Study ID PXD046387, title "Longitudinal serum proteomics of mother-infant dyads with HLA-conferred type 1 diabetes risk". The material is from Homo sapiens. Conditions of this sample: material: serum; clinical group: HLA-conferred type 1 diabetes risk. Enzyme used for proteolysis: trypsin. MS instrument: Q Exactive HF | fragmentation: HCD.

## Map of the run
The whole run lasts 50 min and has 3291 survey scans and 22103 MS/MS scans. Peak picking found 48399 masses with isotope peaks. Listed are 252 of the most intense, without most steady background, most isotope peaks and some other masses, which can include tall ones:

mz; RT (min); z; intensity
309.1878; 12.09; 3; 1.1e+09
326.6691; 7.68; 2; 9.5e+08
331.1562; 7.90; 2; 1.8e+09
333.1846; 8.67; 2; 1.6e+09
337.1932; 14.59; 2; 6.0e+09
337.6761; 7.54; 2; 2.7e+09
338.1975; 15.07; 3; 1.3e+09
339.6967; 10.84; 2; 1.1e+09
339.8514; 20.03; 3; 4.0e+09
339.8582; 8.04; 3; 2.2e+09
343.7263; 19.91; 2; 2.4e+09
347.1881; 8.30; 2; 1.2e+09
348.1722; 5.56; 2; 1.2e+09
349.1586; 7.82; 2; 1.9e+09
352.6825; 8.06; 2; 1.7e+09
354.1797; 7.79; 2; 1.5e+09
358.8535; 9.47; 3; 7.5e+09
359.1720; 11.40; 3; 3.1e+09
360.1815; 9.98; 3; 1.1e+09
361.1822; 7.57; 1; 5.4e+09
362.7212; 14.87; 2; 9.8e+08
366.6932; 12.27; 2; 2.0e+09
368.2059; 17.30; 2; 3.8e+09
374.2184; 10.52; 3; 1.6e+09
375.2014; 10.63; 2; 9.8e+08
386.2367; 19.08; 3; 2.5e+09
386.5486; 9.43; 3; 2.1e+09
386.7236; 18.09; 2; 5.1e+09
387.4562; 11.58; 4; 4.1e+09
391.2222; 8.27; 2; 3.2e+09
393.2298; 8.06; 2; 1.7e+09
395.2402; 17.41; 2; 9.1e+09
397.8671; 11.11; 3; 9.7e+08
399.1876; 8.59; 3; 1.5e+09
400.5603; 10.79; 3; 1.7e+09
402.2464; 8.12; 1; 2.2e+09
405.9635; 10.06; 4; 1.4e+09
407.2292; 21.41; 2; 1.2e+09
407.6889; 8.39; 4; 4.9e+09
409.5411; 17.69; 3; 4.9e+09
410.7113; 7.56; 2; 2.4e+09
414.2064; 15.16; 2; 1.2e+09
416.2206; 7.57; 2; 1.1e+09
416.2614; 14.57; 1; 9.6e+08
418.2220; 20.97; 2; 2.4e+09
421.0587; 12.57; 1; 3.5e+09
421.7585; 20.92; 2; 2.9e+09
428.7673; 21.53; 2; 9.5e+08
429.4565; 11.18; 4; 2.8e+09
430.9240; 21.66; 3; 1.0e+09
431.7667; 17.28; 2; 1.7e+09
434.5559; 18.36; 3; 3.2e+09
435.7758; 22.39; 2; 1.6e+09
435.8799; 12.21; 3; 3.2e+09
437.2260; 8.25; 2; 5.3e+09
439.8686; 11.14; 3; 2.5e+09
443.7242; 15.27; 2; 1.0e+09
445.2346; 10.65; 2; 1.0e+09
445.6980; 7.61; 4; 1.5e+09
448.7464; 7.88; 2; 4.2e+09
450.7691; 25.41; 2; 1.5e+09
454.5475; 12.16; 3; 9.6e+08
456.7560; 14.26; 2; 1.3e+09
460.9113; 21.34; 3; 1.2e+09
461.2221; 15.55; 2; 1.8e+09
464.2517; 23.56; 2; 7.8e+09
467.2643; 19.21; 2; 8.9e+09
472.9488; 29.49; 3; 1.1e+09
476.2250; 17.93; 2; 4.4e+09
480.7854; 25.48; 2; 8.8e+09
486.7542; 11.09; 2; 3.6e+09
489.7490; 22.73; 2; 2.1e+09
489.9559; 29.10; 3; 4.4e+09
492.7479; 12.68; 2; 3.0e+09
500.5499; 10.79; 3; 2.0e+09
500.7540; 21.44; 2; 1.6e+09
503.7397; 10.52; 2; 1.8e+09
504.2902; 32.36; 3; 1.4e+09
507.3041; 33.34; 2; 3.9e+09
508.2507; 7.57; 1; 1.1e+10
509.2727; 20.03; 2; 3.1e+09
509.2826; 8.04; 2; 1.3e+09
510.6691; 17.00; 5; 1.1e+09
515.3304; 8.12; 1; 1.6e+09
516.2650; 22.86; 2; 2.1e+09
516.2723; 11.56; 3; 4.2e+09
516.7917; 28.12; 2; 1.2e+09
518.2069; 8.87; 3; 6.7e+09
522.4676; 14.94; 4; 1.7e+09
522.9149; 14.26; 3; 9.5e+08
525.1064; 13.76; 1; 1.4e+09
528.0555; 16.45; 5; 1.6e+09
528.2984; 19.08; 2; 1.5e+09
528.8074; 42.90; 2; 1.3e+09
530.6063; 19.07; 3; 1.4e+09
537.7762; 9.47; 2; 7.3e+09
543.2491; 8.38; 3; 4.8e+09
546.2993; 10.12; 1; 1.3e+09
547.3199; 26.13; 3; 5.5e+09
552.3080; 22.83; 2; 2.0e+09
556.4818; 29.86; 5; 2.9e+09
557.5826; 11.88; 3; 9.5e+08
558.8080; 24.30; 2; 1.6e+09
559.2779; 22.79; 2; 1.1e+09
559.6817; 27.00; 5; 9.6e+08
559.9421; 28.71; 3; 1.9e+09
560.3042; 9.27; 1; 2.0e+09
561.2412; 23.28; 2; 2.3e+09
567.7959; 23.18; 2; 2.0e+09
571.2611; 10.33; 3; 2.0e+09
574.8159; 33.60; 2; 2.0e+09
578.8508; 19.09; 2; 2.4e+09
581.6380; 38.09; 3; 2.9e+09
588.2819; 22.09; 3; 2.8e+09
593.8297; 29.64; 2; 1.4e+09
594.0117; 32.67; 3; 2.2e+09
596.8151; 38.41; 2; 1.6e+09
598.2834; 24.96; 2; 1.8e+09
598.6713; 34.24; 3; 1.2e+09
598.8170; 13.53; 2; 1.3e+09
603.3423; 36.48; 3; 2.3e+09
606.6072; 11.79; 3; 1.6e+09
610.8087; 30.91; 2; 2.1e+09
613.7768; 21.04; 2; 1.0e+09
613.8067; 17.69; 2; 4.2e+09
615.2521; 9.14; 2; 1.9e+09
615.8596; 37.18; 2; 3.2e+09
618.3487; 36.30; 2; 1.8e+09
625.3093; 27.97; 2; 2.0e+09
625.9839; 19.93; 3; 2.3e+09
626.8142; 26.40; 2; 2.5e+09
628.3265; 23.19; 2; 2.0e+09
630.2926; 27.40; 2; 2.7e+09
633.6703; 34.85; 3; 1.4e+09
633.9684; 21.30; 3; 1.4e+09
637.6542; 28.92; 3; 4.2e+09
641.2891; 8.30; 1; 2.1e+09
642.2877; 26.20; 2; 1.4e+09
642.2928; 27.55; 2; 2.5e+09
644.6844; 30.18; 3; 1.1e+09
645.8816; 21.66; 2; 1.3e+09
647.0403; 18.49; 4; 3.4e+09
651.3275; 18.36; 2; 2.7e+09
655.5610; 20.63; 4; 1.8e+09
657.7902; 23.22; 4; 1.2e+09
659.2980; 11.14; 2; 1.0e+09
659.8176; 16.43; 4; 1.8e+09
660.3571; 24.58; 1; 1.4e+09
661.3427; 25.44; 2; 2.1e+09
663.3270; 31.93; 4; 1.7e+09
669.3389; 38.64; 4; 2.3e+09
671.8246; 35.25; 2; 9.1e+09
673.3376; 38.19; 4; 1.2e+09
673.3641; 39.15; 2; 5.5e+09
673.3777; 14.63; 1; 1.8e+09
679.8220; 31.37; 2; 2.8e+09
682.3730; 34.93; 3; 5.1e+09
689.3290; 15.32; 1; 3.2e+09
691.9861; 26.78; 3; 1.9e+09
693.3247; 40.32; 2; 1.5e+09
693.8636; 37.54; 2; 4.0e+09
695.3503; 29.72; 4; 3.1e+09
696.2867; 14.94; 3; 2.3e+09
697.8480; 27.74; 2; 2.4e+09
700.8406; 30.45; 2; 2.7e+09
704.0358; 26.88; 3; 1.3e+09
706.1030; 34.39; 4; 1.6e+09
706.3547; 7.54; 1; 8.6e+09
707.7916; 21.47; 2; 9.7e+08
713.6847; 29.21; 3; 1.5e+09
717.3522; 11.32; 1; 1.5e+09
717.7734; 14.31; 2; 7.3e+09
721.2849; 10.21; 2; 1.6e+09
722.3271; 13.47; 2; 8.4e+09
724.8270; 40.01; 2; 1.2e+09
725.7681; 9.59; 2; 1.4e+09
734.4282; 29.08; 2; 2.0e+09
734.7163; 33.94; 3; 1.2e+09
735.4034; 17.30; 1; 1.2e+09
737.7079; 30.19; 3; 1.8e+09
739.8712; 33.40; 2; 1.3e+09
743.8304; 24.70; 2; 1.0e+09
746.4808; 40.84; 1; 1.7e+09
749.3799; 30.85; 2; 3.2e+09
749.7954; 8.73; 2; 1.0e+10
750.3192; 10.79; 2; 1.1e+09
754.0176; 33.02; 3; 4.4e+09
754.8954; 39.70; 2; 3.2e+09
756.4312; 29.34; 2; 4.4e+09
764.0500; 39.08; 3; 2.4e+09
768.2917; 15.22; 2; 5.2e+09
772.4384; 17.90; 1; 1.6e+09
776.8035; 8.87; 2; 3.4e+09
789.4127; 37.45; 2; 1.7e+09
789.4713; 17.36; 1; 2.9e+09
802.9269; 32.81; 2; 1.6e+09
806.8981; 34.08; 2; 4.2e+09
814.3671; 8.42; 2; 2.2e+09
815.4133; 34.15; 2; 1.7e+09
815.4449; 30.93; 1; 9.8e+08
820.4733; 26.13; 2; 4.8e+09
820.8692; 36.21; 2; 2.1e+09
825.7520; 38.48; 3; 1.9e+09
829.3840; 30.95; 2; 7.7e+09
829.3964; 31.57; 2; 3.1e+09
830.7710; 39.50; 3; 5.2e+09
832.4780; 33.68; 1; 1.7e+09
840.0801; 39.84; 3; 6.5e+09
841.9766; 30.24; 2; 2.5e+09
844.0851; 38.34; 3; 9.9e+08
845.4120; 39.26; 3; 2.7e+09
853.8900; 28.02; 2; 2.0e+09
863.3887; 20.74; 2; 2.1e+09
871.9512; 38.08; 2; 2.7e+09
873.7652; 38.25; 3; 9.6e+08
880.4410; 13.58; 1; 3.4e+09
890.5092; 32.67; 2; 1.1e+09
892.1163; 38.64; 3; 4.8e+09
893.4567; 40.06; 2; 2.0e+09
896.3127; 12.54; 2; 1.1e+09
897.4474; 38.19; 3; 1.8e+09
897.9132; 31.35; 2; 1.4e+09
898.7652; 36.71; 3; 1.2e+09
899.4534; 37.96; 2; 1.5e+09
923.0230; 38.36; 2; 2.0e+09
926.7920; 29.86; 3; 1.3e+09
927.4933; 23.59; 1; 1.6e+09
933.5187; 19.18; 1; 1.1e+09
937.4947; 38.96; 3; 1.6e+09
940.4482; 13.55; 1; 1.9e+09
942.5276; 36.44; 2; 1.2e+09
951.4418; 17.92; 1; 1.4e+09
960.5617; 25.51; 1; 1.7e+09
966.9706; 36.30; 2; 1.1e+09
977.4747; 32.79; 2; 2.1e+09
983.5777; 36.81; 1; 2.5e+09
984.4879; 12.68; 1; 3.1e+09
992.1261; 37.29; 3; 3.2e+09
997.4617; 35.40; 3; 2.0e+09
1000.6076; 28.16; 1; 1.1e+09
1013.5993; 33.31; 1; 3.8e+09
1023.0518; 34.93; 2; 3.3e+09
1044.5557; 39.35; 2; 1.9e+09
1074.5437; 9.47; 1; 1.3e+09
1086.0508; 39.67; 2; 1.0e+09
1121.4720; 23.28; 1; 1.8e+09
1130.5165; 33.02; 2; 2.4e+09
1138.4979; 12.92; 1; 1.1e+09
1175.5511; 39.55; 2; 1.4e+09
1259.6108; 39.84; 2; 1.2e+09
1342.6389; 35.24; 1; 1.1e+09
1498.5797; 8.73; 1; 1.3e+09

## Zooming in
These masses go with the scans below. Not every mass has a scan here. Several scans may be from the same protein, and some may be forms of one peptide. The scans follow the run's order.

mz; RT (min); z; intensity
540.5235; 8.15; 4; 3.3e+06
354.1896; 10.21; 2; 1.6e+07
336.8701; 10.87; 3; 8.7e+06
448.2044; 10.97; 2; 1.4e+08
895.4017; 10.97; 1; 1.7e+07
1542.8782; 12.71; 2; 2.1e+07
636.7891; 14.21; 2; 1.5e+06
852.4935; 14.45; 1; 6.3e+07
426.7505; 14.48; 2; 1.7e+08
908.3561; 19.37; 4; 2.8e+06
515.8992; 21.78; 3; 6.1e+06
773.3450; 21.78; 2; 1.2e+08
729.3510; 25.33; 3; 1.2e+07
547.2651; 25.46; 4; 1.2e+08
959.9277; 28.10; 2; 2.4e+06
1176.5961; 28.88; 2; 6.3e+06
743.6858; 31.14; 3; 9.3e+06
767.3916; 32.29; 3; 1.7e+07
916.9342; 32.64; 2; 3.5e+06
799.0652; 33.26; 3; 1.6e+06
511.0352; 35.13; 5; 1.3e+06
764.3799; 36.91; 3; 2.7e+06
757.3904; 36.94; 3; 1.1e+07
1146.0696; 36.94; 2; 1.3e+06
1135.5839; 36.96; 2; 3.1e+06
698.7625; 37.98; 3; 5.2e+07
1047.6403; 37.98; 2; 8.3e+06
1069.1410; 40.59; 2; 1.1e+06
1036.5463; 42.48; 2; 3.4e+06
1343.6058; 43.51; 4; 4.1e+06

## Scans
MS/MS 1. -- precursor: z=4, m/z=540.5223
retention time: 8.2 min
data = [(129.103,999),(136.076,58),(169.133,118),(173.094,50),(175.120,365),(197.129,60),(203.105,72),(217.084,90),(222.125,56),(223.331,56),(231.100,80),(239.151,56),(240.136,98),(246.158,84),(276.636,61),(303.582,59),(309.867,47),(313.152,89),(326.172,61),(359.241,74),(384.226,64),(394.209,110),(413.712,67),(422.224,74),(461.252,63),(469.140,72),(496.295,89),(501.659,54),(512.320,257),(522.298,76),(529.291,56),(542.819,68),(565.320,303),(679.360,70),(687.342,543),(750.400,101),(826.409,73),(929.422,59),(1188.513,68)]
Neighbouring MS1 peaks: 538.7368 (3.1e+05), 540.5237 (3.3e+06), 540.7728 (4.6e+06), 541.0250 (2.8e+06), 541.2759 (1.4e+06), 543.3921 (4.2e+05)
Likeliest peptide: unidentified

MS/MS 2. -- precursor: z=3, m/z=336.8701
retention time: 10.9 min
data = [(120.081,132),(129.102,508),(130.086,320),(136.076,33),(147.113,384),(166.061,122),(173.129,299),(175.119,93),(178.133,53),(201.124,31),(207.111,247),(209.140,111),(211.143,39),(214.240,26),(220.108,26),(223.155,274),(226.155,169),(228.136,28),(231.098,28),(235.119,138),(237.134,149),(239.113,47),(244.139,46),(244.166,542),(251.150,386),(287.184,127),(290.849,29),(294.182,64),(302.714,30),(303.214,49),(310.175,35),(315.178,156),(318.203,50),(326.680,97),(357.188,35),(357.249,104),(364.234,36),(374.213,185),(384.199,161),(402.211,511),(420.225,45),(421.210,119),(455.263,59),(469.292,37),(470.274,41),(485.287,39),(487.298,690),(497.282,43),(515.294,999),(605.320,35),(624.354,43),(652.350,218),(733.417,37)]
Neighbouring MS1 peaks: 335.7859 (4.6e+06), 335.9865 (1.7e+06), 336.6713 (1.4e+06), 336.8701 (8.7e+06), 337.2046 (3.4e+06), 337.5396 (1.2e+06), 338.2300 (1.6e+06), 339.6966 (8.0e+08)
Likeliest peptide: RSASLHLPK 99%
Source protein: Alpha-1-antitrypsin (SERPINA1, P01009)
What each peak is:
129.102  y1-H2O
130.086  y1-NH3
147.113  y1
173.129  internal SL-CO
201.124  internal SL
211.143  internal LP
223.155  internal LH-CO
226.155  y2-H2O
244.139  b2
244.166  y2
251.150  internal LH
287.184  a3
315.178  b3
326.680  b6 2+
357.249  y3
364.234  internal LHL
374.213  b7-H2O 2+
384.199  b4-H2O
402.211  b4
487.298  a5
497.282  b5-H2O
515.294  b5
624.354  a6
652.350  b6

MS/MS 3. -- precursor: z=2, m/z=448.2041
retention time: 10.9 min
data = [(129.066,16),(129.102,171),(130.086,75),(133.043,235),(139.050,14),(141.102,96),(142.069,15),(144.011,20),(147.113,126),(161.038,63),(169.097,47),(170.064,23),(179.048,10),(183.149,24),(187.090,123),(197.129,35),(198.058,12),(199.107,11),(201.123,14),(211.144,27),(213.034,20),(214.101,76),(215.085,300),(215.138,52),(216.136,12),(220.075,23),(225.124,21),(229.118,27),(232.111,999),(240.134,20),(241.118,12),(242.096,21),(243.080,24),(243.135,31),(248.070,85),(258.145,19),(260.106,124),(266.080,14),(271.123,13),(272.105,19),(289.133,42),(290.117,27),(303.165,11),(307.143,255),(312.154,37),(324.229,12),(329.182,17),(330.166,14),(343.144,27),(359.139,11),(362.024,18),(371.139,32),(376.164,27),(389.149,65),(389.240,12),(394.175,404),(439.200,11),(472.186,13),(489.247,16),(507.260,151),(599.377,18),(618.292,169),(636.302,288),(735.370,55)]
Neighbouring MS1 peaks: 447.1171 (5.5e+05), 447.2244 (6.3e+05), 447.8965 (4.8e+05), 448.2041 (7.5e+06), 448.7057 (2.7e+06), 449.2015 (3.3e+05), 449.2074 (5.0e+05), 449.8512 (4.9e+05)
Likeliest peptide: C[Carbamidomethyl]VEISC[Carbamidomethyl]K 99%
Source protein: Complement factor H (CFH, P08603)
What each peak is:
129.102  y1-H2O
130.086  y1-NH3
133.043  a1
147.113  y1
201.123  internal IS
215.138  internal EI-CO
220.075  internal SC[Carbamidomethyl]-CO
225.124  internal EI-H2O
229.118  internal VE
232.111  a2
242.096  b2-H2O
243.135  internal EI
248.070  internal SC[Carbamidomethyl]
260.106  b2
289.133  y2-H2O
290.117  y2-NH3
307.143  y2
312.154  internal EIS-H2O
330.166  internal EIS
371.139  b3-H2O
376.164  y3-H2O
389.149  b3
394.175  y3
439.200  precursor-H2O 2+
489.247  y4-H2O
507.260  y4
618.292  y5-H2O
636.302  y5
735.370  y6

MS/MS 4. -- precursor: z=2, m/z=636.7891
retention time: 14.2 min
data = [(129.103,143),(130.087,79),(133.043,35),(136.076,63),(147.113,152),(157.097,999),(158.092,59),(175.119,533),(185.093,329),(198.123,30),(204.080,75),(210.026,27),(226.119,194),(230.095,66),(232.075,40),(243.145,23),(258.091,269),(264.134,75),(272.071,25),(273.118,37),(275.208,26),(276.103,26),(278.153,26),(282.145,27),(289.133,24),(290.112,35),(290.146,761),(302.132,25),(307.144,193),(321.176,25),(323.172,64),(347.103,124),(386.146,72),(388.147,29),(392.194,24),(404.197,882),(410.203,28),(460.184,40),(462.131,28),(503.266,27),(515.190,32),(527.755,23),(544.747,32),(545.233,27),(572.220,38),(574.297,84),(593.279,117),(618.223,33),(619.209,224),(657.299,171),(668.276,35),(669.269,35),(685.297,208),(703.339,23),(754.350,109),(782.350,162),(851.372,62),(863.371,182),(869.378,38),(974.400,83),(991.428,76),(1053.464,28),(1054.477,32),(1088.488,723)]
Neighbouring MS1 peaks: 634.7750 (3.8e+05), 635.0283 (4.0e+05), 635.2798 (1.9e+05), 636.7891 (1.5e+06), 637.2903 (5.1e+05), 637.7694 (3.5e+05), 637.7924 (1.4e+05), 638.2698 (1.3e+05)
Likeliest peptide: SPPQC[Carbamidomethyl]EGLPC[Carbamidomethyl]K 99%
Source protein: Complement factor H (CFH, P08603)
What each peak is:
129.103  y1-H2O
130.087  y1-NH3
133.043  imm. C(cam)
147.113  y1
157.097  a2
185.093  b2
198.123  internal PQ-CO
226.119  internal PQ
230.095  internal PC[Carbamidomethyl]-CO
258.091  internal PC[Carbamidomethyl]
264.134  b3-H2O
282.145  b3
289.133  y2-H2O
290.112  y2-NH3
307.144  y2
323.172  internal PPQ
347.103  internal C[Carbamidomethyl]EG
392.194  b4-H2O
404.197  y3
410.203  b4
460.184  internal C[Carbamidomethyl]EGL
515.190  internal PQC[Carbamidomethyl]E
544.747  y9 2+
574.297  y5
593.279  y10 2+
669.269  internal PPQC[Carbamidomethyl]EG
685.297  internal PQC[Carbamidomethyl]EGL
703.339  y6
851.372  b8-H2O
863.371  y7
869.378  b8
974.400  y8-NH3
991.428  y8
1088.488  y9

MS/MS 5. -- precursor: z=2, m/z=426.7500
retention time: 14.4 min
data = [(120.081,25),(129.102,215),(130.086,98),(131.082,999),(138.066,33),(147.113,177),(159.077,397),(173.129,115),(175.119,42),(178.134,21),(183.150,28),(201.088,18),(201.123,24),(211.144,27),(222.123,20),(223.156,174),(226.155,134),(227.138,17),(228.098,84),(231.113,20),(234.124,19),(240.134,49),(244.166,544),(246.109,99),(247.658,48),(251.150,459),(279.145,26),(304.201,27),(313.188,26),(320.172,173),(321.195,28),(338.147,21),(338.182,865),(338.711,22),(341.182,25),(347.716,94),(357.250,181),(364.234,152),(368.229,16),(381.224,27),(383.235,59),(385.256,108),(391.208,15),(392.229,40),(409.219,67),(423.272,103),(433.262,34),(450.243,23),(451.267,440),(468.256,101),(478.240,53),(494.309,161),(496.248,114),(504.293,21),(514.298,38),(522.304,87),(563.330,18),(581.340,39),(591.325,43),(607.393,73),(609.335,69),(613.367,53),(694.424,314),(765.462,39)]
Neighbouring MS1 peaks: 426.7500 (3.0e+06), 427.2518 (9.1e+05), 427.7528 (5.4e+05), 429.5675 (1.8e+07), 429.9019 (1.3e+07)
Compared with scan 2, the neutral mass is about 156.10 Da lighter. Recurring here: that scan's y1, y2 and y3. Shifted by that mass: that scan's b3 to 159.077 (b2 here), b4 to 246.109 (b3 here), b6 to 496.248 (b5 here).
Likeliest peptide: SASLHLPK 99%
Source protein: Alpha-1-antitrypsin (SERPINA1, P01009)
What each peak is:
129.102  y1-H2O
130.086  y1-NH3
131.082  a2
147.113  y1
159.077  b2
173.129  internal SL-CO
183.150  internal LP-CO
201.123  internal SL
211.144  internal LP
223.156  internal LH-CO
226.155  y2-H2O
227.138  y2-NH3
228.098  b3-H2O
244.166  y2
246.109  b3
247.658  y4 2+
251.150  internal LH
304.201  y5 2+
320.172  internal SLH-H2O
338.182  internal SLH
338.711  y6-H2O 2+
341.182  b4-H2O
347.716  y6 2+
357.250  y3
364.234  internal LHL
383.235  y7 2+
409.219  internal ASLH
451.267  internal SLHL
468.256  a5
478.240  b5-H2O
494.309  y4
496.248  b5
581.340  a6
591.325  b6-H2O
607.393  y5
609.335  b6
694.424  y6
765.462  y7

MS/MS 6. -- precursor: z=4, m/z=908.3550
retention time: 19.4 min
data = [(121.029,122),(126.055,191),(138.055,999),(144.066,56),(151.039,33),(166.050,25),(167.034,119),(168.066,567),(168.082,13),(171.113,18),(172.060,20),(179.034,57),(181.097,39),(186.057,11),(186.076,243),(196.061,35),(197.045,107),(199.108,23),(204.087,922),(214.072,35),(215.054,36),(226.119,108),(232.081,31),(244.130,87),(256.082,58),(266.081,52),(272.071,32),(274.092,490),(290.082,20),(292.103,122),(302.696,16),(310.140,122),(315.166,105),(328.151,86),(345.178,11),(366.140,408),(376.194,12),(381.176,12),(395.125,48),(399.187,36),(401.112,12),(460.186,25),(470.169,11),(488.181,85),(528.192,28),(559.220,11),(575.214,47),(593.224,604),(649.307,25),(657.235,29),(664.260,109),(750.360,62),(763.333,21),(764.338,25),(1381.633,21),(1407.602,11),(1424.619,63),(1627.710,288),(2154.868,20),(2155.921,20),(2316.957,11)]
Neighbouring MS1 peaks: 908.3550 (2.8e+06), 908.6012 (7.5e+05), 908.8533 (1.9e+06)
Likeliest peptide: no peptide assigned

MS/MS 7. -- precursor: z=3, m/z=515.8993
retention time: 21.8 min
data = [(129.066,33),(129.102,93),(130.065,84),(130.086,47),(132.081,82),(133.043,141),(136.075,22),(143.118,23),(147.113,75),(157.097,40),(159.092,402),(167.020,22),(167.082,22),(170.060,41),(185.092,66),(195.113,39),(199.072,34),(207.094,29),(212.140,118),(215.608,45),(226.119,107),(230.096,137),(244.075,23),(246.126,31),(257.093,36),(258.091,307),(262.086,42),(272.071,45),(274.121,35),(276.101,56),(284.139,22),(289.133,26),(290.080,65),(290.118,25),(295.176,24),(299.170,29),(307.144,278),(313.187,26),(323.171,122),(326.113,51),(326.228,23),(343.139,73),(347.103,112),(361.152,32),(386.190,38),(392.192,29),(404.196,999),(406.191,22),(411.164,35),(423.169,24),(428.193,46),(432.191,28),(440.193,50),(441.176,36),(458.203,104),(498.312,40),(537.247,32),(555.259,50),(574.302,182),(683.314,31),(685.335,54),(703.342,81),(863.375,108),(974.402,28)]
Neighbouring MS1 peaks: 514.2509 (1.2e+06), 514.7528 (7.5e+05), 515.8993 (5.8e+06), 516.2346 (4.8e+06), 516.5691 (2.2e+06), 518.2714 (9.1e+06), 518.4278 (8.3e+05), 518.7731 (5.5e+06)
Relative to scan 4, the neutral mass is about 273.11 Da heavier. The peaks in common include scan 4's y1, y2, y3, y5, y6 and y7. Shifted by that mass: scan 4's b2 to 458.203 (b4 here), b3 to 555.259 (b5 here), b4 to 683.314 (b6 here).
Likeliest peptide: WSSPPQC[Carbamidomethyl]EGLPC[Carbamidomethyl]K 99%
Source protein: Complement factor H (CFH, P08603)
What each peak is:
129.102  y1-H2O
130.086  y1-NH3
133.043  imm. C(cam)
147.113  y1
157.097  internal SP-CO
159.092  imm. W
167.082  internal SP-H2O
185.092  internal SP
195.113  internal PP
226.119  internal PQ
230.096  internal PC[Carbamidomethyl]-CO
246.126  a2
258.091  internal PC[Carbamidomethyl]
262.086  internal C[Carbamidomethyl]E-CO
272.071  internal C[Carbamidomethyl]E-H2O
274.121  b2
289.133  y2-H2O
290.080  internal C[Carbamidomethyl]E
290.118  y2-NH3
307.144  y2
323.171  internal PPQ
343.139  b3-H2O
347.103  internal C[Carbamidomethyl]EG
361.152  b3
404.196  y3
428.193  internal GLPC[Carbamidomethyl]
432.191  y7 2+
440.193  b4-H2O
458.203  b4
537.247  b5-H2O
555.259  b5
574.302  y5
683.314  b6
685.335  y6-H2O
703.342  y6
863.375  y7
974.402  y8-NH3

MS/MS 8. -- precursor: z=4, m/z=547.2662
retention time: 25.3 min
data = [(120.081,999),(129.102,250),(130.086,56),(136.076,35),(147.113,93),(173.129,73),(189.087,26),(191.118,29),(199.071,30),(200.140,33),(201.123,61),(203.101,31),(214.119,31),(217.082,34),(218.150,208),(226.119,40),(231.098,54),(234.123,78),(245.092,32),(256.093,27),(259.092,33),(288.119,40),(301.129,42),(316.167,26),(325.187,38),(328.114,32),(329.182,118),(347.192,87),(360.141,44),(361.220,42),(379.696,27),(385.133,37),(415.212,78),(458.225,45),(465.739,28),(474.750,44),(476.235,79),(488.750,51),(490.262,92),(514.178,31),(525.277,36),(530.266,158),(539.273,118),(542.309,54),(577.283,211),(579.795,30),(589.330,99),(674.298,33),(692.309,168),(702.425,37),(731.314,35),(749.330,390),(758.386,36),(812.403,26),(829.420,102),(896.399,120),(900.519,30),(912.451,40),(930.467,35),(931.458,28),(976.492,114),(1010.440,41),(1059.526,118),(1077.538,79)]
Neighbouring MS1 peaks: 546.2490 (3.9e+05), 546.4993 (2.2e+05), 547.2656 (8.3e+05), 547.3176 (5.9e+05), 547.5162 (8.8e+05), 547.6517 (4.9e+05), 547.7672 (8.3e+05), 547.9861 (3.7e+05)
Likeliest peptide: KLYHSEAFTVNFGDTEEAK 99%
Source protein: Alpha-1-antitrypsin (SERPINA1, P01009)
What each peak is:
120.081  imm. F
129.102  y1-H2O
130.086  y1-NH3
136.076  imm. Y
147.113  y1
189.087  internal SE-CO
199.071  internal SE-H2O
200.140  y2-H2O
201.123  y2-NH3
203.101  internal TE-CO
214.119  internal VN
217.082  internal SE
218.150  y2
231.098  internal TE
259.092  internal EE
288.119  internal SEA
301.129  internal YH
329.182  y3-H2O
347.192  y3
360.141  internal TEE
379.696  b6 2+
415.212  b7 2+
458.225  y4-H2O
476.235  y4
488.750  b8 2+
525.277  b4-NH3
530.266  b9-H2O 2+
539.273  b9 2+
542.309  b4
577.283  y5
579.795  b10-H2O 2+
674.298  y6-H2O
692.309  y6
731.314  y7-H2O
749.330  y7
758.386  b6
812.403  b7-NH3
829.420  b7
896.399  y8
976.492  b8
1010.440  y9
1059.526  b9-H2O
1077.538  b9
Likely interfering peptide: KVPQVSTPTLVEVSR (3+, m/z 547.32): y3 361.220, y4 490.262, y5 589.330, y8 900.519

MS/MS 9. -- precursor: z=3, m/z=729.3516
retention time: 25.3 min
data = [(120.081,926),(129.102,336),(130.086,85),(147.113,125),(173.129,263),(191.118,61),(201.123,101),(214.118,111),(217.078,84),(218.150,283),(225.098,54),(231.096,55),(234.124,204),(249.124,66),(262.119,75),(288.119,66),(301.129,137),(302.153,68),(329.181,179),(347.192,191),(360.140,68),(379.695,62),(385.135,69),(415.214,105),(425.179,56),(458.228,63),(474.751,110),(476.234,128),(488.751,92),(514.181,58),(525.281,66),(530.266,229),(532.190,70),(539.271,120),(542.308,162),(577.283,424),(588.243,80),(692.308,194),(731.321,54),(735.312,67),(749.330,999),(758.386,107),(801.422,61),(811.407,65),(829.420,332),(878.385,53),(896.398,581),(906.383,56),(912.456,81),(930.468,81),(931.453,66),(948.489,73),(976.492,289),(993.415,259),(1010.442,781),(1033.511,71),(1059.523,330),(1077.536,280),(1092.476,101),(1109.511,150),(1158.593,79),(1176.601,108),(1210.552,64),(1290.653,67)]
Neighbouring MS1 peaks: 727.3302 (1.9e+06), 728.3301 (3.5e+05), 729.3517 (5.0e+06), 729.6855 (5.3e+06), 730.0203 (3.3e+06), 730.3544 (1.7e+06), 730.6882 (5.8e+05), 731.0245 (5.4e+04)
Same neutral mass as scan 8, at another charge and at about the same time. Recurring here: scan 8's y2, y3, y4, y5, y6, y7, y8 and y9.
Likeliest peptide: KLYHSEAFTVNFGDTEEAK 99%
Source protein: Alpha-1-antitrypsin (SERPINA1, P01009)
What each peak is:
120.081  imm. F
129.102  y1-H2O
130.086  y1-NH3
147.113  y1
201.123  y2-NH3
214.118  internal VN
218.150  y2
225.098  internal HS
231.096  internal TE
234.124  internal NF-CO
249.124  internal FT
262.119  internal NF
288.119  internal SEA
301.129  internal YH
329.181  y3-H2O
347.192  y3
360.140  internal TEE
379.695  b6 2+
415.214  b7 2+
425.179  internal HSEA
458.228  y4-H2O
476.234  y4
488.751  b8 2+
525.281  b4-NH3
530.266  b9-H2O 2+
539.271  b9 2+
542.308  b4
577.283  y5
692.308  y6
731.321  y7-H2O
749.330  y7
758.386  b6
801.422  a7
811.407  b7-H2O
829.420  b7
878.385  y8-H2O
896.398  y8
948.489  a8
976.492  b8
993.415  y9-NH3
1010.442  y9
1059.523  b9-H2O
1077.536  b9
1092.476  y10-NH3
1109.511  y10
1158.593  b10-H2O
1176.601  b10
1210.552  y11
1290.653  b11

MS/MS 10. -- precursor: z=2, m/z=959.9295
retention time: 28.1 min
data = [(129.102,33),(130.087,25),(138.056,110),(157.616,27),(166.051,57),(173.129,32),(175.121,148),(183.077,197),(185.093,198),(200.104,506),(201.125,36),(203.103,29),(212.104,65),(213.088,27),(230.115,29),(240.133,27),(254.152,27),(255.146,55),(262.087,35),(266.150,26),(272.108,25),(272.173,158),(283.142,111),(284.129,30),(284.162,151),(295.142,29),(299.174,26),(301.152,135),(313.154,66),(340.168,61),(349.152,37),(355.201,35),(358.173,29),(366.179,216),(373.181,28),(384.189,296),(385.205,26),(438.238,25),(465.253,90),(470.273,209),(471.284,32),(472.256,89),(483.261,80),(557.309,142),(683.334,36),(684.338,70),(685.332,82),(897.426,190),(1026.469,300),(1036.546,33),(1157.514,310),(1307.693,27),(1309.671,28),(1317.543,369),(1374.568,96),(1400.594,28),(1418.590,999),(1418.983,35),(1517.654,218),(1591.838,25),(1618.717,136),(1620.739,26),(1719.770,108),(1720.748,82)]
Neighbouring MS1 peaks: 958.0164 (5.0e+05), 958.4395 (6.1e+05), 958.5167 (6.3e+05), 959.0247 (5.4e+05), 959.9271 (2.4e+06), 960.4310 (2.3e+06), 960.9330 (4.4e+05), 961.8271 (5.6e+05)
Likeliest peptide: AQTTVTC[Carbamidomethyl]MEN[Ammonia-loss]GWSPTPR 40% or something else 60%
Source protein: Complement factor H (CFH, P08603), if the peptide is right
What each peak is:
173.129  internal TV-CO
175.121  y1
183.077  b2-NH3
185.093  internal SP
200.104  b2
201.125  internal TV
203.103  internal TT
212.104  internal QT-H2O
230.115  internal QT
255.146  y2-NH3
262.087  internal TC[Carbamidomethyl]
272.173  y2
283.142  b3-H2O
284.129  b3-NH3
301.152  b3
384.189  b4-H2O
470.273  y4
483.261  b5-H2O
557.309  y5
897.426  y8
1026.469  y9
1157.514  y10
1317.543  y11
1400.594  y12-H2O
1418.590  y12
1517.654  y13
1618.717  y14
1719.770  y15

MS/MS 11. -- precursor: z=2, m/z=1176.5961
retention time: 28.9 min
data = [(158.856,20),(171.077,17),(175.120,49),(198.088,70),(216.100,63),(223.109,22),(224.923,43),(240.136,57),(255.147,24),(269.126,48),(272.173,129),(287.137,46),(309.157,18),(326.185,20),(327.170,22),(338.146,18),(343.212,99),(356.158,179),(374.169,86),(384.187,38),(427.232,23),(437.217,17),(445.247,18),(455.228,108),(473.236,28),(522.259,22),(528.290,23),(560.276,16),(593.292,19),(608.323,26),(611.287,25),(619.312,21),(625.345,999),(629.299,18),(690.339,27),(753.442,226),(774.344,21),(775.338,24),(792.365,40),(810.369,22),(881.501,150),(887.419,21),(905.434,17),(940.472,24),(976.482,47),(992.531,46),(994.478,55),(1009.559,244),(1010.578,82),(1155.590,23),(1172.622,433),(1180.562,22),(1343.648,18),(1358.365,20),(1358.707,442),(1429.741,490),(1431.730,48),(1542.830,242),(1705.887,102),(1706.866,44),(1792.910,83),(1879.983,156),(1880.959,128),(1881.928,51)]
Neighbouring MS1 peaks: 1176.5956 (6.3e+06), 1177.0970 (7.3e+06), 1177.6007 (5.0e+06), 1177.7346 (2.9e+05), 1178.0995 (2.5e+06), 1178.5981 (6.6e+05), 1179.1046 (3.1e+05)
Likeliest peptide: ASQSVSSYLAWYQQKPGQAPR 99%
Source protein: Immunoglobulin kappa variable 3-11 (IGKV3-11, P04433) (or a close relative)
What each peak is:
175.120  y1
198.088  internal SQ-H2O
216.100  internal SQ
255.147  y2-NH3
269.126  b3-H2O
272.173  y2
287.137  b3
326.185  y3-NH3
343.212  y3
356.158  b4-H2O
374.169  b4
445.247  a5
455.228  b5-H2O
473.236  b5
528.290  y5
560.276  b6
608.323  y6-NH3
625.345  y6
629.299  b7-H2O
753.442  y7
792.365  b8-H2O
810.369  b8
881.501  y8
905.434  b9-H2O
940.472  y16 2+
976.482  b10-H2O
992.531  y9-NH3
994.478  b10
1009.559  y9
1155.590  y10-NH3
1172.622  y10
1180.562  b11
1343.648  b12
1358.707  y11
1429.741  y12
1542.830  y13
1705.887  y14
1792.910  y15
1881.928  b17

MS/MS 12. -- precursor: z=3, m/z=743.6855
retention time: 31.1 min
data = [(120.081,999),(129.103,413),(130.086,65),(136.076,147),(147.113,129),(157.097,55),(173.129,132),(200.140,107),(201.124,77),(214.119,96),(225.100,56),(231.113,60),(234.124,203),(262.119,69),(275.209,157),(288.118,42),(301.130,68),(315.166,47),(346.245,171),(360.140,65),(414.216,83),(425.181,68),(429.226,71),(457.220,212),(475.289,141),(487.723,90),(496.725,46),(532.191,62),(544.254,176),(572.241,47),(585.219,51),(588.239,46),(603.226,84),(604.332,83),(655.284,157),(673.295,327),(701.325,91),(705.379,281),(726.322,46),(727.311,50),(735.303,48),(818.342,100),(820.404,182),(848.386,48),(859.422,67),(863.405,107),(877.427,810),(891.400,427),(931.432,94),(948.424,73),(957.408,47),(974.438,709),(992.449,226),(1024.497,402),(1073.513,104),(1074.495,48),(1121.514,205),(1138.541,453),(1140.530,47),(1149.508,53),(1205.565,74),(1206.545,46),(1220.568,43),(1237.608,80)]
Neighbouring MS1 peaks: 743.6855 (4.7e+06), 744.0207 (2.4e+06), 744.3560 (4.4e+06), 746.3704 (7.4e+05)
Likeliest peptide: [Carbamyl]-LYHSEAFTVNFGDTEEAKK 90%
Source protein: Alpha-1-antitrypsin (SERPINA1, P01009)
What each peak is:
120.081  imm. F
129.103  a1
130.086  y1-NH3
136.076  imm. Y
147.113  y1
157.097  b1
173.129  internal TV-CO
200.140  internal AK
201.124  internal TV
214.119  internal VN
225.100  internal HS
234.124  internal NF-CO
262.119  internal NF
275.209  y2
288.118  internal SEA
301.130  internal YH
315.166  internal TVN
346.245  y3
360.140  internal TEE
425.181  internal HSEA
429.226  a3
457.220  b3
475.289  y4
487.723  b8-H2O 2+
496.725  b8 2+
544.254  b4
604.332  y5
655.284  b5-H2O
673.295  b5
705.379  y6
726.322  b6-H2O
820.404  y7
859.422  y8-H2O
863.405  a7
877.427  y8
891.400  b7
974.438  b8-H2O
992.449  b8
1024.497  y9
1073.513  b9-H2O
1121.514  y10-NH3
1138.541  y10
1205.565  b10
1237.608  y11

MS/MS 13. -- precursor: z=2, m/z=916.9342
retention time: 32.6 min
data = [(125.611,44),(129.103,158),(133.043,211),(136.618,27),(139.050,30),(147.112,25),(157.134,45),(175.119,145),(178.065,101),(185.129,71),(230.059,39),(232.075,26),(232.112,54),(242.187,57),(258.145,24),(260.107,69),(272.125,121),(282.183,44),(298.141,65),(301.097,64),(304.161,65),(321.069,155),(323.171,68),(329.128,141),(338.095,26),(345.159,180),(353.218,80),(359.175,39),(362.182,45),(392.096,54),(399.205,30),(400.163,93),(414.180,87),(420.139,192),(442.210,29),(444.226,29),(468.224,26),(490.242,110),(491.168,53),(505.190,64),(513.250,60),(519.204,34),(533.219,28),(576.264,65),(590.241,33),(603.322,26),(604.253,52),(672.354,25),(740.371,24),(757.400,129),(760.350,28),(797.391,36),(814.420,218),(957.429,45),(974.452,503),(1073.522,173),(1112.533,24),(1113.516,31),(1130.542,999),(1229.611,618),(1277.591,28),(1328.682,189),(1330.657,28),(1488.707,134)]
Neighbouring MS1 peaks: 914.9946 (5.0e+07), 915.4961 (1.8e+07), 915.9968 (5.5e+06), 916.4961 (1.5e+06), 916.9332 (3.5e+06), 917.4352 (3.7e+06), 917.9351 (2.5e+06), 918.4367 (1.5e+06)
Likeliest peptide: LAC[Carbamidomethyl]C[Carbamidomethyl]VVGVC[Carbamidomethyl]GPGLWER 99%
Source protein: Extracellular superoxide dismutase [Cu-Zn] (SOD3, P08294)
What each peak is:
133.043  imm. C(cam)
157.134  a2
175.119  y1
185.129  b2
232.075  internal AC[Carbamidomethyl]
232.112  internal C[Carbamidomethyl]V-CO
260.107  internal C[Carbamidomethyl]V
304.161  y2
321.069  internal C[Carbamidomethyl]C[Carbamidomethyl]
345.159  b3
359.175  internal C[Carbamidomethyl]VV
414.180  internal VC[Carbamidomethyl]GP
420.139  internal C[Carbamidomethyl]C[Carbamidomethyl]V
490.242  y3
505.190  b4
519.204  internal C[Carbamidomethyl]C[Carbamidomethyl]VV
576.264  a5
603.322  y4
604.253  b5
740.371  y6-NH3
757.400  y6
760.350  b7
797.391  y7-NH3
814.420  y7
957.429  y8-NH3
974.452  y8
1073.522  y9
1112.533  y10-H2O
1113.516  y10-NH3
1130.542  y10
1229.611  y11
1328.682  y12
1488.707  y13

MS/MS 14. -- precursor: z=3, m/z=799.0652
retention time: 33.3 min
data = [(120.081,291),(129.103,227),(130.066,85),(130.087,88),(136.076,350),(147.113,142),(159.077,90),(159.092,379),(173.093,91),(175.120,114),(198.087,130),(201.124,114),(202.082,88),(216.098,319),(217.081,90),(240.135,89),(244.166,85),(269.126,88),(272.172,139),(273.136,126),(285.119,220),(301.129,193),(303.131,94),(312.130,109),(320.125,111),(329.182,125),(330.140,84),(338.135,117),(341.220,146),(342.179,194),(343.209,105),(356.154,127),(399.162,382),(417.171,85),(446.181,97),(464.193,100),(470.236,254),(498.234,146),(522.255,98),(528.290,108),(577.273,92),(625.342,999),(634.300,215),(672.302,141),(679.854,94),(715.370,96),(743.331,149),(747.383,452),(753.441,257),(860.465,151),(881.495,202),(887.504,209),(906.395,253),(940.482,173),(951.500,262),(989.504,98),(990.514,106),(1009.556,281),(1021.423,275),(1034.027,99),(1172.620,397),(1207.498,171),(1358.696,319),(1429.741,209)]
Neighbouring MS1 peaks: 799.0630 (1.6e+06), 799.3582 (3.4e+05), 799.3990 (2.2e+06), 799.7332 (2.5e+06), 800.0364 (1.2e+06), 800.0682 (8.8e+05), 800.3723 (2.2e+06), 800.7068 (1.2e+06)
Compared with scan 11, this peptide measures about 43.00 Da heavier. Shared peaks include that scan's y6, y7, y8, y9, y10, y11, y12 and y16 2+. Moved by the same mass: that scan's b3 to 330.140, b4 to 417.171.
Likeliest peptide: [Carbamyl]-ASQSVSSYLAWYQQKPGQAPR 85% or something else 15%
Source protein: Immunoglobulin kappa variable 3-11 (IGKV3-11, P04433) (or a close relative)
What each peak is:
136.076  imm. Y
159.092  imm. W
175.120  y1
198.087  internal SQ-H2O
202.082  b2
216.098  internal SQ
272.172  y2
285.119  internal SQS-H2O
303.131  internal SQS
312.130  b3-H2O
320.125  internal SSY-H2O
330.140  b3
338.135  internal SSY
343.209  y3
399.162  b4-H2O
417.171  b4
498.234  b5-H2O
528.290  y5
625.342  y6
672.302  b7-H2O
679.854  y11 2+
715.370  y12 2+
753.441  y7
881.495  y8
940.482  y16 2+
1009.556  y9
1172.620  y10
1358.696  y11
1429.741  y12

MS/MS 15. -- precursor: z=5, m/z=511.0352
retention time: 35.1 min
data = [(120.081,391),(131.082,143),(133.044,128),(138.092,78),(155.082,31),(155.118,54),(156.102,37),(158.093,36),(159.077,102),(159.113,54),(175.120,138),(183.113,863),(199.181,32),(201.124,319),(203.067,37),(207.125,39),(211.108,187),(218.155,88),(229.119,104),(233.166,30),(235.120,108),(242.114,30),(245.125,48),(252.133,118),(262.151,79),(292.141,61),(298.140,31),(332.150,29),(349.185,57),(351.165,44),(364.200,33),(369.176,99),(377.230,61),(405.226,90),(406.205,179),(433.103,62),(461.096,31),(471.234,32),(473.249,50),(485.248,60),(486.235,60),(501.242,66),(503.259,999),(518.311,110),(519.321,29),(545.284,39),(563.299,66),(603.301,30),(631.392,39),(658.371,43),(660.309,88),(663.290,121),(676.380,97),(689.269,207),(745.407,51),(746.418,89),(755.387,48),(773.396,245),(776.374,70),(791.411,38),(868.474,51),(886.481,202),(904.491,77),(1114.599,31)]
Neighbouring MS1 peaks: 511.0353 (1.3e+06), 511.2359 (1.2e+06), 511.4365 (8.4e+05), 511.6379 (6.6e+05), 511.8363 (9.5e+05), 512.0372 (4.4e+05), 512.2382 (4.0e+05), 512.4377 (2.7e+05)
Likeliest peptide: no reliable match

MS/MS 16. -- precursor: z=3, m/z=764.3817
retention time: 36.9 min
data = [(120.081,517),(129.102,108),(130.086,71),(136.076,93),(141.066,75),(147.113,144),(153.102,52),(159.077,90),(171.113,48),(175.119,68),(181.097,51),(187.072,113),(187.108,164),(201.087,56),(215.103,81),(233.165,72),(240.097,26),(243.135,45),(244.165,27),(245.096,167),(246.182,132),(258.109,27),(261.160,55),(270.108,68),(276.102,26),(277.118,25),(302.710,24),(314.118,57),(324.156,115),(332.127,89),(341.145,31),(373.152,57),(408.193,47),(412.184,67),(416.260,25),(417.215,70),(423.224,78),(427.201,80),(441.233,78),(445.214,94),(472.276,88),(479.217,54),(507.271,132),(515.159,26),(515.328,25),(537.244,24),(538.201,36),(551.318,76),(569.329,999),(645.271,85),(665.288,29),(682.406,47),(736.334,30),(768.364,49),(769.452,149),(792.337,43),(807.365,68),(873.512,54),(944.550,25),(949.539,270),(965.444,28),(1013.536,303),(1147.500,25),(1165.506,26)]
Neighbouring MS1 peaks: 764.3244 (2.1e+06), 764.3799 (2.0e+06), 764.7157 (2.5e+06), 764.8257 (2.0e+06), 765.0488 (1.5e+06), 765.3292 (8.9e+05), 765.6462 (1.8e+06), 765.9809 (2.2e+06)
Likeliest peptide: GTEAAGAM[Oxidation]FLEAIPM[Oxidation]SIPPEVK 90%
Source protein: Alpha-1-antitrypsin (SERPINA1, P01009)
What each peak is:
120.081  imm. F
129.102  y1-H2O
130.086  y1-NH3
141.066  b2-H2O
147.113  y1
159.077  b2
201.087  internal EA
233.165  internal FL-CO
243.135  internal LE
245.096  internal PM[Oxidation]
246.182  y2
261.160  internal FL
270.108  b3-H2O
276.102  internal GAM[Oxidation]
314.118  internal PM[Oxidation]S-H2O
324.156  internal PPE
332.127  internal PM[Oxidation]S
341.145  b4-H2O
408.193  internal M[Oxidation]FL
412.184  b5-H2O
423.224  internal PPEV
445.214  internal IPM[Oxidation]S
472.276  y4
507.271  y9 2+
551.318  y5-H2O
569.329  y5
682.406  y6
769.452  y7
949.539  y9-CH4SO
965.444  b10
1013.536  y9
1147.500  b12-H2O
1165.506  b12

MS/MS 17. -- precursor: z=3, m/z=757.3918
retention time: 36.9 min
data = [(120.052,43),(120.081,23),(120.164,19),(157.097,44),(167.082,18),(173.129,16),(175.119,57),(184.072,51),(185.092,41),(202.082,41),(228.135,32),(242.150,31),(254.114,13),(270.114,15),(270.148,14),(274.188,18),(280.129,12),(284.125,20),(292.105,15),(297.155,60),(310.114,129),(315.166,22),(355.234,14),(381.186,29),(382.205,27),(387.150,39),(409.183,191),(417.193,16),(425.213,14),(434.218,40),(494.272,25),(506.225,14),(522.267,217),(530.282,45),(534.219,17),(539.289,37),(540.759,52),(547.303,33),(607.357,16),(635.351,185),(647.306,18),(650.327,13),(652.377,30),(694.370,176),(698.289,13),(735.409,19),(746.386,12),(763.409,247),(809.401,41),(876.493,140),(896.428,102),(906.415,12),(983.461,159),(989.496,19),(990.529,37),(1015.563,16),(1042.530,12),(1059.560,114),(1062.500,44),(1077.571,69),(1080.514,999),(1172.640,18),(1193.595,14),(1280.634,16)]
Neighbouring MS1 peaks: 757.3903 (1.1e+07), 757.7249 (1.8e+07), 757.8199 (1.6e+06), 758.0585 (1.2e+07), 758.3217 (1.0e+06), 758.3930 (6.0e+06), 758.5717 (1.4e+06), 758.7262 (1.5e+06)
Likeliest peptide: DGHVILQLNSIPSSDFLC[Carbamidomethyl]VR 99%
Source protein: Complement C5 (C5, P01031)
What each peak is:
120.081  imm. F
157.097  internal PS-CO
167.082  internal PS-H2O
175.119  y1
184.072  internal NS-H2O
185.092  internal PS
202.082  internal NS
228.135  internal LN
242.150  internal LQ
274.188  y2
292.105  b3-H2O
297.155  internal LNS-H2O
310.114  b3
315.166  internal LNS
355.234  internal ILQ
381.186  a4
382.205  b7 2+
387.150  internal PSSD
409.183  b4
417.193  y3-NH3
434.218  y3
494.272  a5
522.267  b5
534.219  internal PSSDF
539.289  b10 2+
540.759  y9 2+
547.303  y4
607.357  a6
635.351  b6
647.306  internal PSSDFL
694.370  y5
735.409  a7
746.386  b7-NH3
763.409  b7
809.401  y6
876.493  b8
896.428  y7
983.461  y8
990.529  b9
1059.560  b10-H2O
1062.500  y9-H2O
1077.571  b10
1080.514  y9
1172.640  b11-H2O
1193.595  y10
1280.634  y11

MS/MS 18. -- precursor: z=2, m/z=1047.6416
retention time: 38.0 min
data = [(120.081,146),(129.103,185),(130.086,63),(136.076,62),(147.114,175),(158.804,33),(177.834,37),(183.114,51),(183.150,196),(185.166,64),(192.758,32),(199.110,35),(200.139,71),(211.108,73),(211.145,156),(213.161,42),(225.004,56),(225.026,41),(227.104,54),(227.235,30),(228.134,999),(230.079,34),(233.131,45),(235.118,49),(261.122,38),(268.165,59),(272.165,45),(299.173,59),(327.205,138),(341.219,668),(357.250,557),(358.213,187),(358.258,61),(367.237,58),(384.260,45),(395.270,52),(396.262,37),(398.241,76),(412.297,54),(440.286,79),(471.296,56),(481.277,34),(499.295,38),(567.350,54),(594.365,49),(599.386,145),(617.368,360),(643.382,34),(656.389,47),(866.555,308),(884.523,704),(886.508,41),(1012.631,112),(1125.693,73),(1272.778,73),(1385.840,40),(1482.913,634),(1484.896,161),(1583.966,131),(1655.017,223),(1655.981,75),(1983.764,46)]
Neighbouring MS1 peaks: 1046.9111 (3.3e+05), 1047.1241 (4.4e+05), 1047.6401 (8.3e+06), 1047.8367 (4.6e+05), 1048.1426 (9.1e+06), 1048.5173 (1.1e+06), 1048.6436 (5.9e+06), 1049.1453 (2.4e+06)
Likeliest peptide: LNLVATPLFLKPGIPYPIK 99%
Source protein: Complement C5 (C5, P01031)
What each peak is:
120.081  imm. F
129.103  y1-H2O
130.086  y1-NH3
136.076  imm. Y
147.114  y1
183.150  internal PL-CO
185.166  internal LV-CO
199.110  internal TP
200.139  a2
211.108  b2-NH3
211.145  internal PL
213.161  internal LV
228.134  b2
233.131  internal PY-CO
261.122  internal PY
268.165  internal PGI
327.205  internal NLV
341.219  b3
357.250  y3
358.213  internal PLF
396.262  internal LKPG
398.241  internal NLVA
440.286  b4
471.296  internal PLFL
594.365  b6-H2O
617.368  y5
884.523  y8
1012.631  y9
1125.693  y10
1272.778  y11
1385.840  y12
1482.913  y13
1583.966  y14
1655.017  y15

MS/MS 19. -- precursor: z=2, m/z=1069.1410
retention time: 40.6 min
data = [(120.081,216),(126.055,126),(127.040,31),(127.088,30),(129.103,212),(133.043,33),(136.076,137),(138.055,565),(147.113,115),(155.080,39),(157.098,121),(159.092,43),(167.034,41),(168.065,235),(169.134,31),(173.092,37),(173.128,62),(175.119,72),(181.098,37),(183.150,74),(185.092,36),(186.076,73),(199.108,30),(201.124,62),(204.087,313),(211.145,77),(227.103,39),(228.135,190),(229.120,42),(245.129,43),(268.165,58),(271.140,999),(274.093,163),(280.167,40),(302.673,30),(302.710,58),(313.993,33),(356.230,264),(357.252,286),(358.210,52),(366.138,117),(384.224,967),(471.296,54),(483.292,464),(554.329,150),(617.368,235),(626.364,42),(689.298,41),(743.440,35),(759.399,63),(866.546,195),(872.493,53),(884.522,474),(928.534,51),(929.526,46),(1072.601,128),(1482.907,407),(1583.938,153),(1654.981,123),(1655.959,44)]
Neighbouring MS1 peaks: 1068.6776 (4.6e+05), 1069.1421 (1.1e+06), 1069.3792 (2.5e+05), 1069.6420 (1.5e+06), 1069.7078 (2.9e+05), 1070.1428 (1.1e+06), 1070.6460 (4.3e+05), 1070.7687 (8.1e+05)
Against scan 18, the neutral mass is about 43.00 Da heavier. The peaks in common include scan 18's y1, y3, y5, y8, y13, y14 and y15. Shifted by that mass: that scan's b2 to 271.140, b3 to 384.224, b4 to 483.292.
Likeliest peptide: [Carbamyl]-LNLVATPLFLKPGIPYPIK 90%
Source protein: Complement C5 (C5, P01031)
What each peak is:
120.081  imm. F
127.088  internal PG-CO
129.103  a1
136.076  imm. Y
147.113  y1
155.080  internal PG
157.098  b1
173.092  internal AT
181.098  internal TP-H2O
183.150  internal PL-CO
199.108  internal TP
211.145  internal PL
228.135  internal NL
268.165  internal PGI
271.140  b2
356.230  a3
357.252  y3
358.210  internal PLF
384.224  b3
471.296  internal PLFL
483.292  b4
554.329  b5
617.368  y5
884.522  y8
1482.907  y13
1583.938  y14
1654.981  y15

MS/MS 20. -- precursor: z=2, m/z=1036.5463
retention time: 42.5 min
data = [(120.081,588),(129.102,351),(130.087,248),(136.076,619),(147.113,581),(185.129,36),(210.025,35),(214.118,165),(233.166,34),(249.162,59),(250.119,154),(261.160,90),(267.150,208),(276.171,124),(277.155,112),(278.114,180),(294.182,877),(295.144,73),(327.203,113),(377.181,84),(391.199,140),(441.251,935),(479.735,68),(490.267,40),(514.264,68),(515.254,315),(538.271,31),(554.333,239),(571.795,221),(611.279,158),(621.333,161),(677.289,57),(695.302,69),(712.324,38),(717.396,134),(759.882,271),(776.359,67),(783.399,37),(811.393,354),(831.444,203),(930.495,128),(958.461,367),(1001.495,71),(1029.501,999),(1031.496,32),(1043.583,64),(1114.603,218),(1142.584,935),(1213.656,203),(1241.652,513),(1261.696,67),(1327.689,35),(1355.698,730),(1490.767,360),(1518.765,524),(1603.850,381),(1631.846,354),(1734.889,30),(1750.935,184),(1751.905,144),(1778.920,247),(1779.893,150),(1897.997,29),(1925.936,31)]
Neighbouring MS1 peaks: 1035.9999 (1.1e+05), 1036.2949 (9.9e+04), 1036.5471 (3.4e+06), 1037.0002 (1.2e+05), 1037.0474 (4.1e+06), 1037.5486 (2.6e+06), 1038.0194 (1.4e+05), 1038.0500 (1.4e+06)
Likeliest peptide: unknown

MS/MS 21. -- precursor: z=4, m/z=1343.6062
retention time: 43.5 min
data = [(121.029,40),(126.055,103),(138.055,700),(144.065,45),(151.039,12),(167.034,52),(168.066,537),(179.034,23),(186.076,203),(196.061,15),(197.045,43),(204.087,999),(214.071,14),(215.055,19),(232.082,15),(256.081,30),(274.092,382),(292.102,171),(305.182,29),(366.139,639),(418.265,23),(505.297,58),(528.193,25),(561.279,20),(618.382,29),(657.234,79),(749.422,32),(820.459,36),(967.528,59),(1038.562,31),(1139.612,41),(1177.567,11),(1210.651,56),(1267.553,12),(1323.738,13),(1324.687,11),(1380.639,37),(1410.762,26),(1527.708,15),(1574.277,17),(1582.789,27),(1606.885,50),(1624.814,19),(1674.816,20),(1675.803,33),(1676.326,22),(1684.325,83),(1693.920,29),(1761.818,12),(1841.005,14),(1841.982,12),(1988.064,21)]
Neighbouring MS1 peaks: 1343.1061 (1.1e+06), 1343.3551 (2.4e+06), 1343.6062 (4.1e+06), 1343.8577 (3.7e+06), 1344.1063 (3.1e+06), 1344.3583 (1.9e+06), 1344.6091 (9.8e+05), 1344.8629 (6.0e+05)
Likeliest peptide: no reliable match

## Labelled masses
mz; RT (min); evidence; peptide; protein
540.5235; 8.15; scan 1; unassigned; -
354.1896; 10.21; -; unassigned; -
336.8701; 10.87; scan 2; RSASLHLPK; SERPINA1
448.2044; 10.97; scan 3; C[Carbamidomethyl]VEISC[Carbamidomethyl]K; CFH
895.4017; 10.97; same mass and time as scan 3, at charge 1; C[Carbamidomethyl]VEISC[Carbamidomethyl]K; CFH
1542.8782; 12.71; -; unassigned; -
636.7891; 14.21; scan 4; SPPQC[Carbamidomethyl]EGLPC[Carbamidomethyl]K; CFH
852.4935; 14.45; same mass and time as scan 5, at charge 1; SASLHLPK; SERPINA1
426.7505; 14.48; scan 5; SASLHLPK; SERPINA1
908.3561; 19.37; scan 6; unassigned; -
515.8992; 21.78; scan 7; WSSPPQC[Carbamidomethyl]EGLPC[Carbamidomethyl]K; CFH
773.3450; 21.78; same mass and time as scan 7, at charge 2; WSSPPQC[Carbamidomethyl]EGLPC[Carbamidomethyl]K; CFH
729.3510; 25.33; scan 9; KLYHSEAFTVNFGDTEEAK; SERPINA1
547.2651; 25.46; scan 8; KLYHSEAFTVNFGDTEEAK; SERPINA1
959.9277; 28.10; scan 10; AQTTVTC[Carbamidomethyl]MEN[Ammonia-loss]GWSPTPR (only a guess); CFH, if the peptide is right
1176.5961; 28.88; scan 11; ASQSVSSYLAWYQQKPGQAPR; IGKV3-11 (or a close relative)
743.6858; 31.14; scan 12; [Carbamyl]-LYHSEAFTVNFGDTEEAKK; SERPINA1
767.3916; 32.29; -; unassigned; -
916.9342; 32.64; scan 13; LAC[Carbamidomethyl]C[Carbamidomethyl]VVGVC[Carbamidomethyl]GPGLWER; SOD3
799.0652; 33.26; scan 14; [Carbamyl]-ASQSVSSYLAWYQQKPGQAPR; IGKV3-11 (or a close relative)
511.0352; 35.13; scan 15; unassigned; -
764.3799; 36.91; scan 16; GTEAAGAM[Oxidation]FLEAIPM[Oxidation]SIPPEVK; SERPINA1
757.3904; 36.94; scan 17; DGHVILQLNSIPSSDFLC[Carbamidomethyl]VR; C5
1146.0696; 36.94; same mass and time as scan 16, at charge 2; GTEAAGAM[Oxidation]FLEAIPM[Oxidation]SIPPEVK; SERPINA1
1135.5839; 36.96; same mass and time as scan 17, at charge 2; DGHVILQLNSIPSSDFLC[Carbamidomethyl]VR; C5
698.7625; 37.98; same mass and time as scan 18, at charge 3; LNLVATPLFLKPGIPYPIK; C5
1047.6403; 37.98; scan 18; LNLVATPLFLKPGIPYPIK; C5
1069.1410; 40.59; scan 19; [Carbamyl]-LNLVATPLFLKPGIPYPIK; C5
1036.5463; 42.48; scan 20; unassigned; -
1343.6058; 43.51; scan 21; unassigned; -

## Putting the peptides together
- Scans 2, 5, 8, 9, 12 and 16: 5 peptides of Alpha-1-antitrypsin (SERPINA1, P01009). These scans cover residues 160-179, 306-314 and 368-389 of its 418 residues.
- Scans 3, 4 and 7: 3 peptides of Complement factor H (CFH, P08603). These scans cover residues 205-211 and 920-932 of its 1231 residues. Scan 10 may belong here too.
- Scans 17, 18 and 19: 2 peptides of Complement C5 (C5, P01031). These scans cover residues 354-372 and 1457-1476 of its 1676 residues.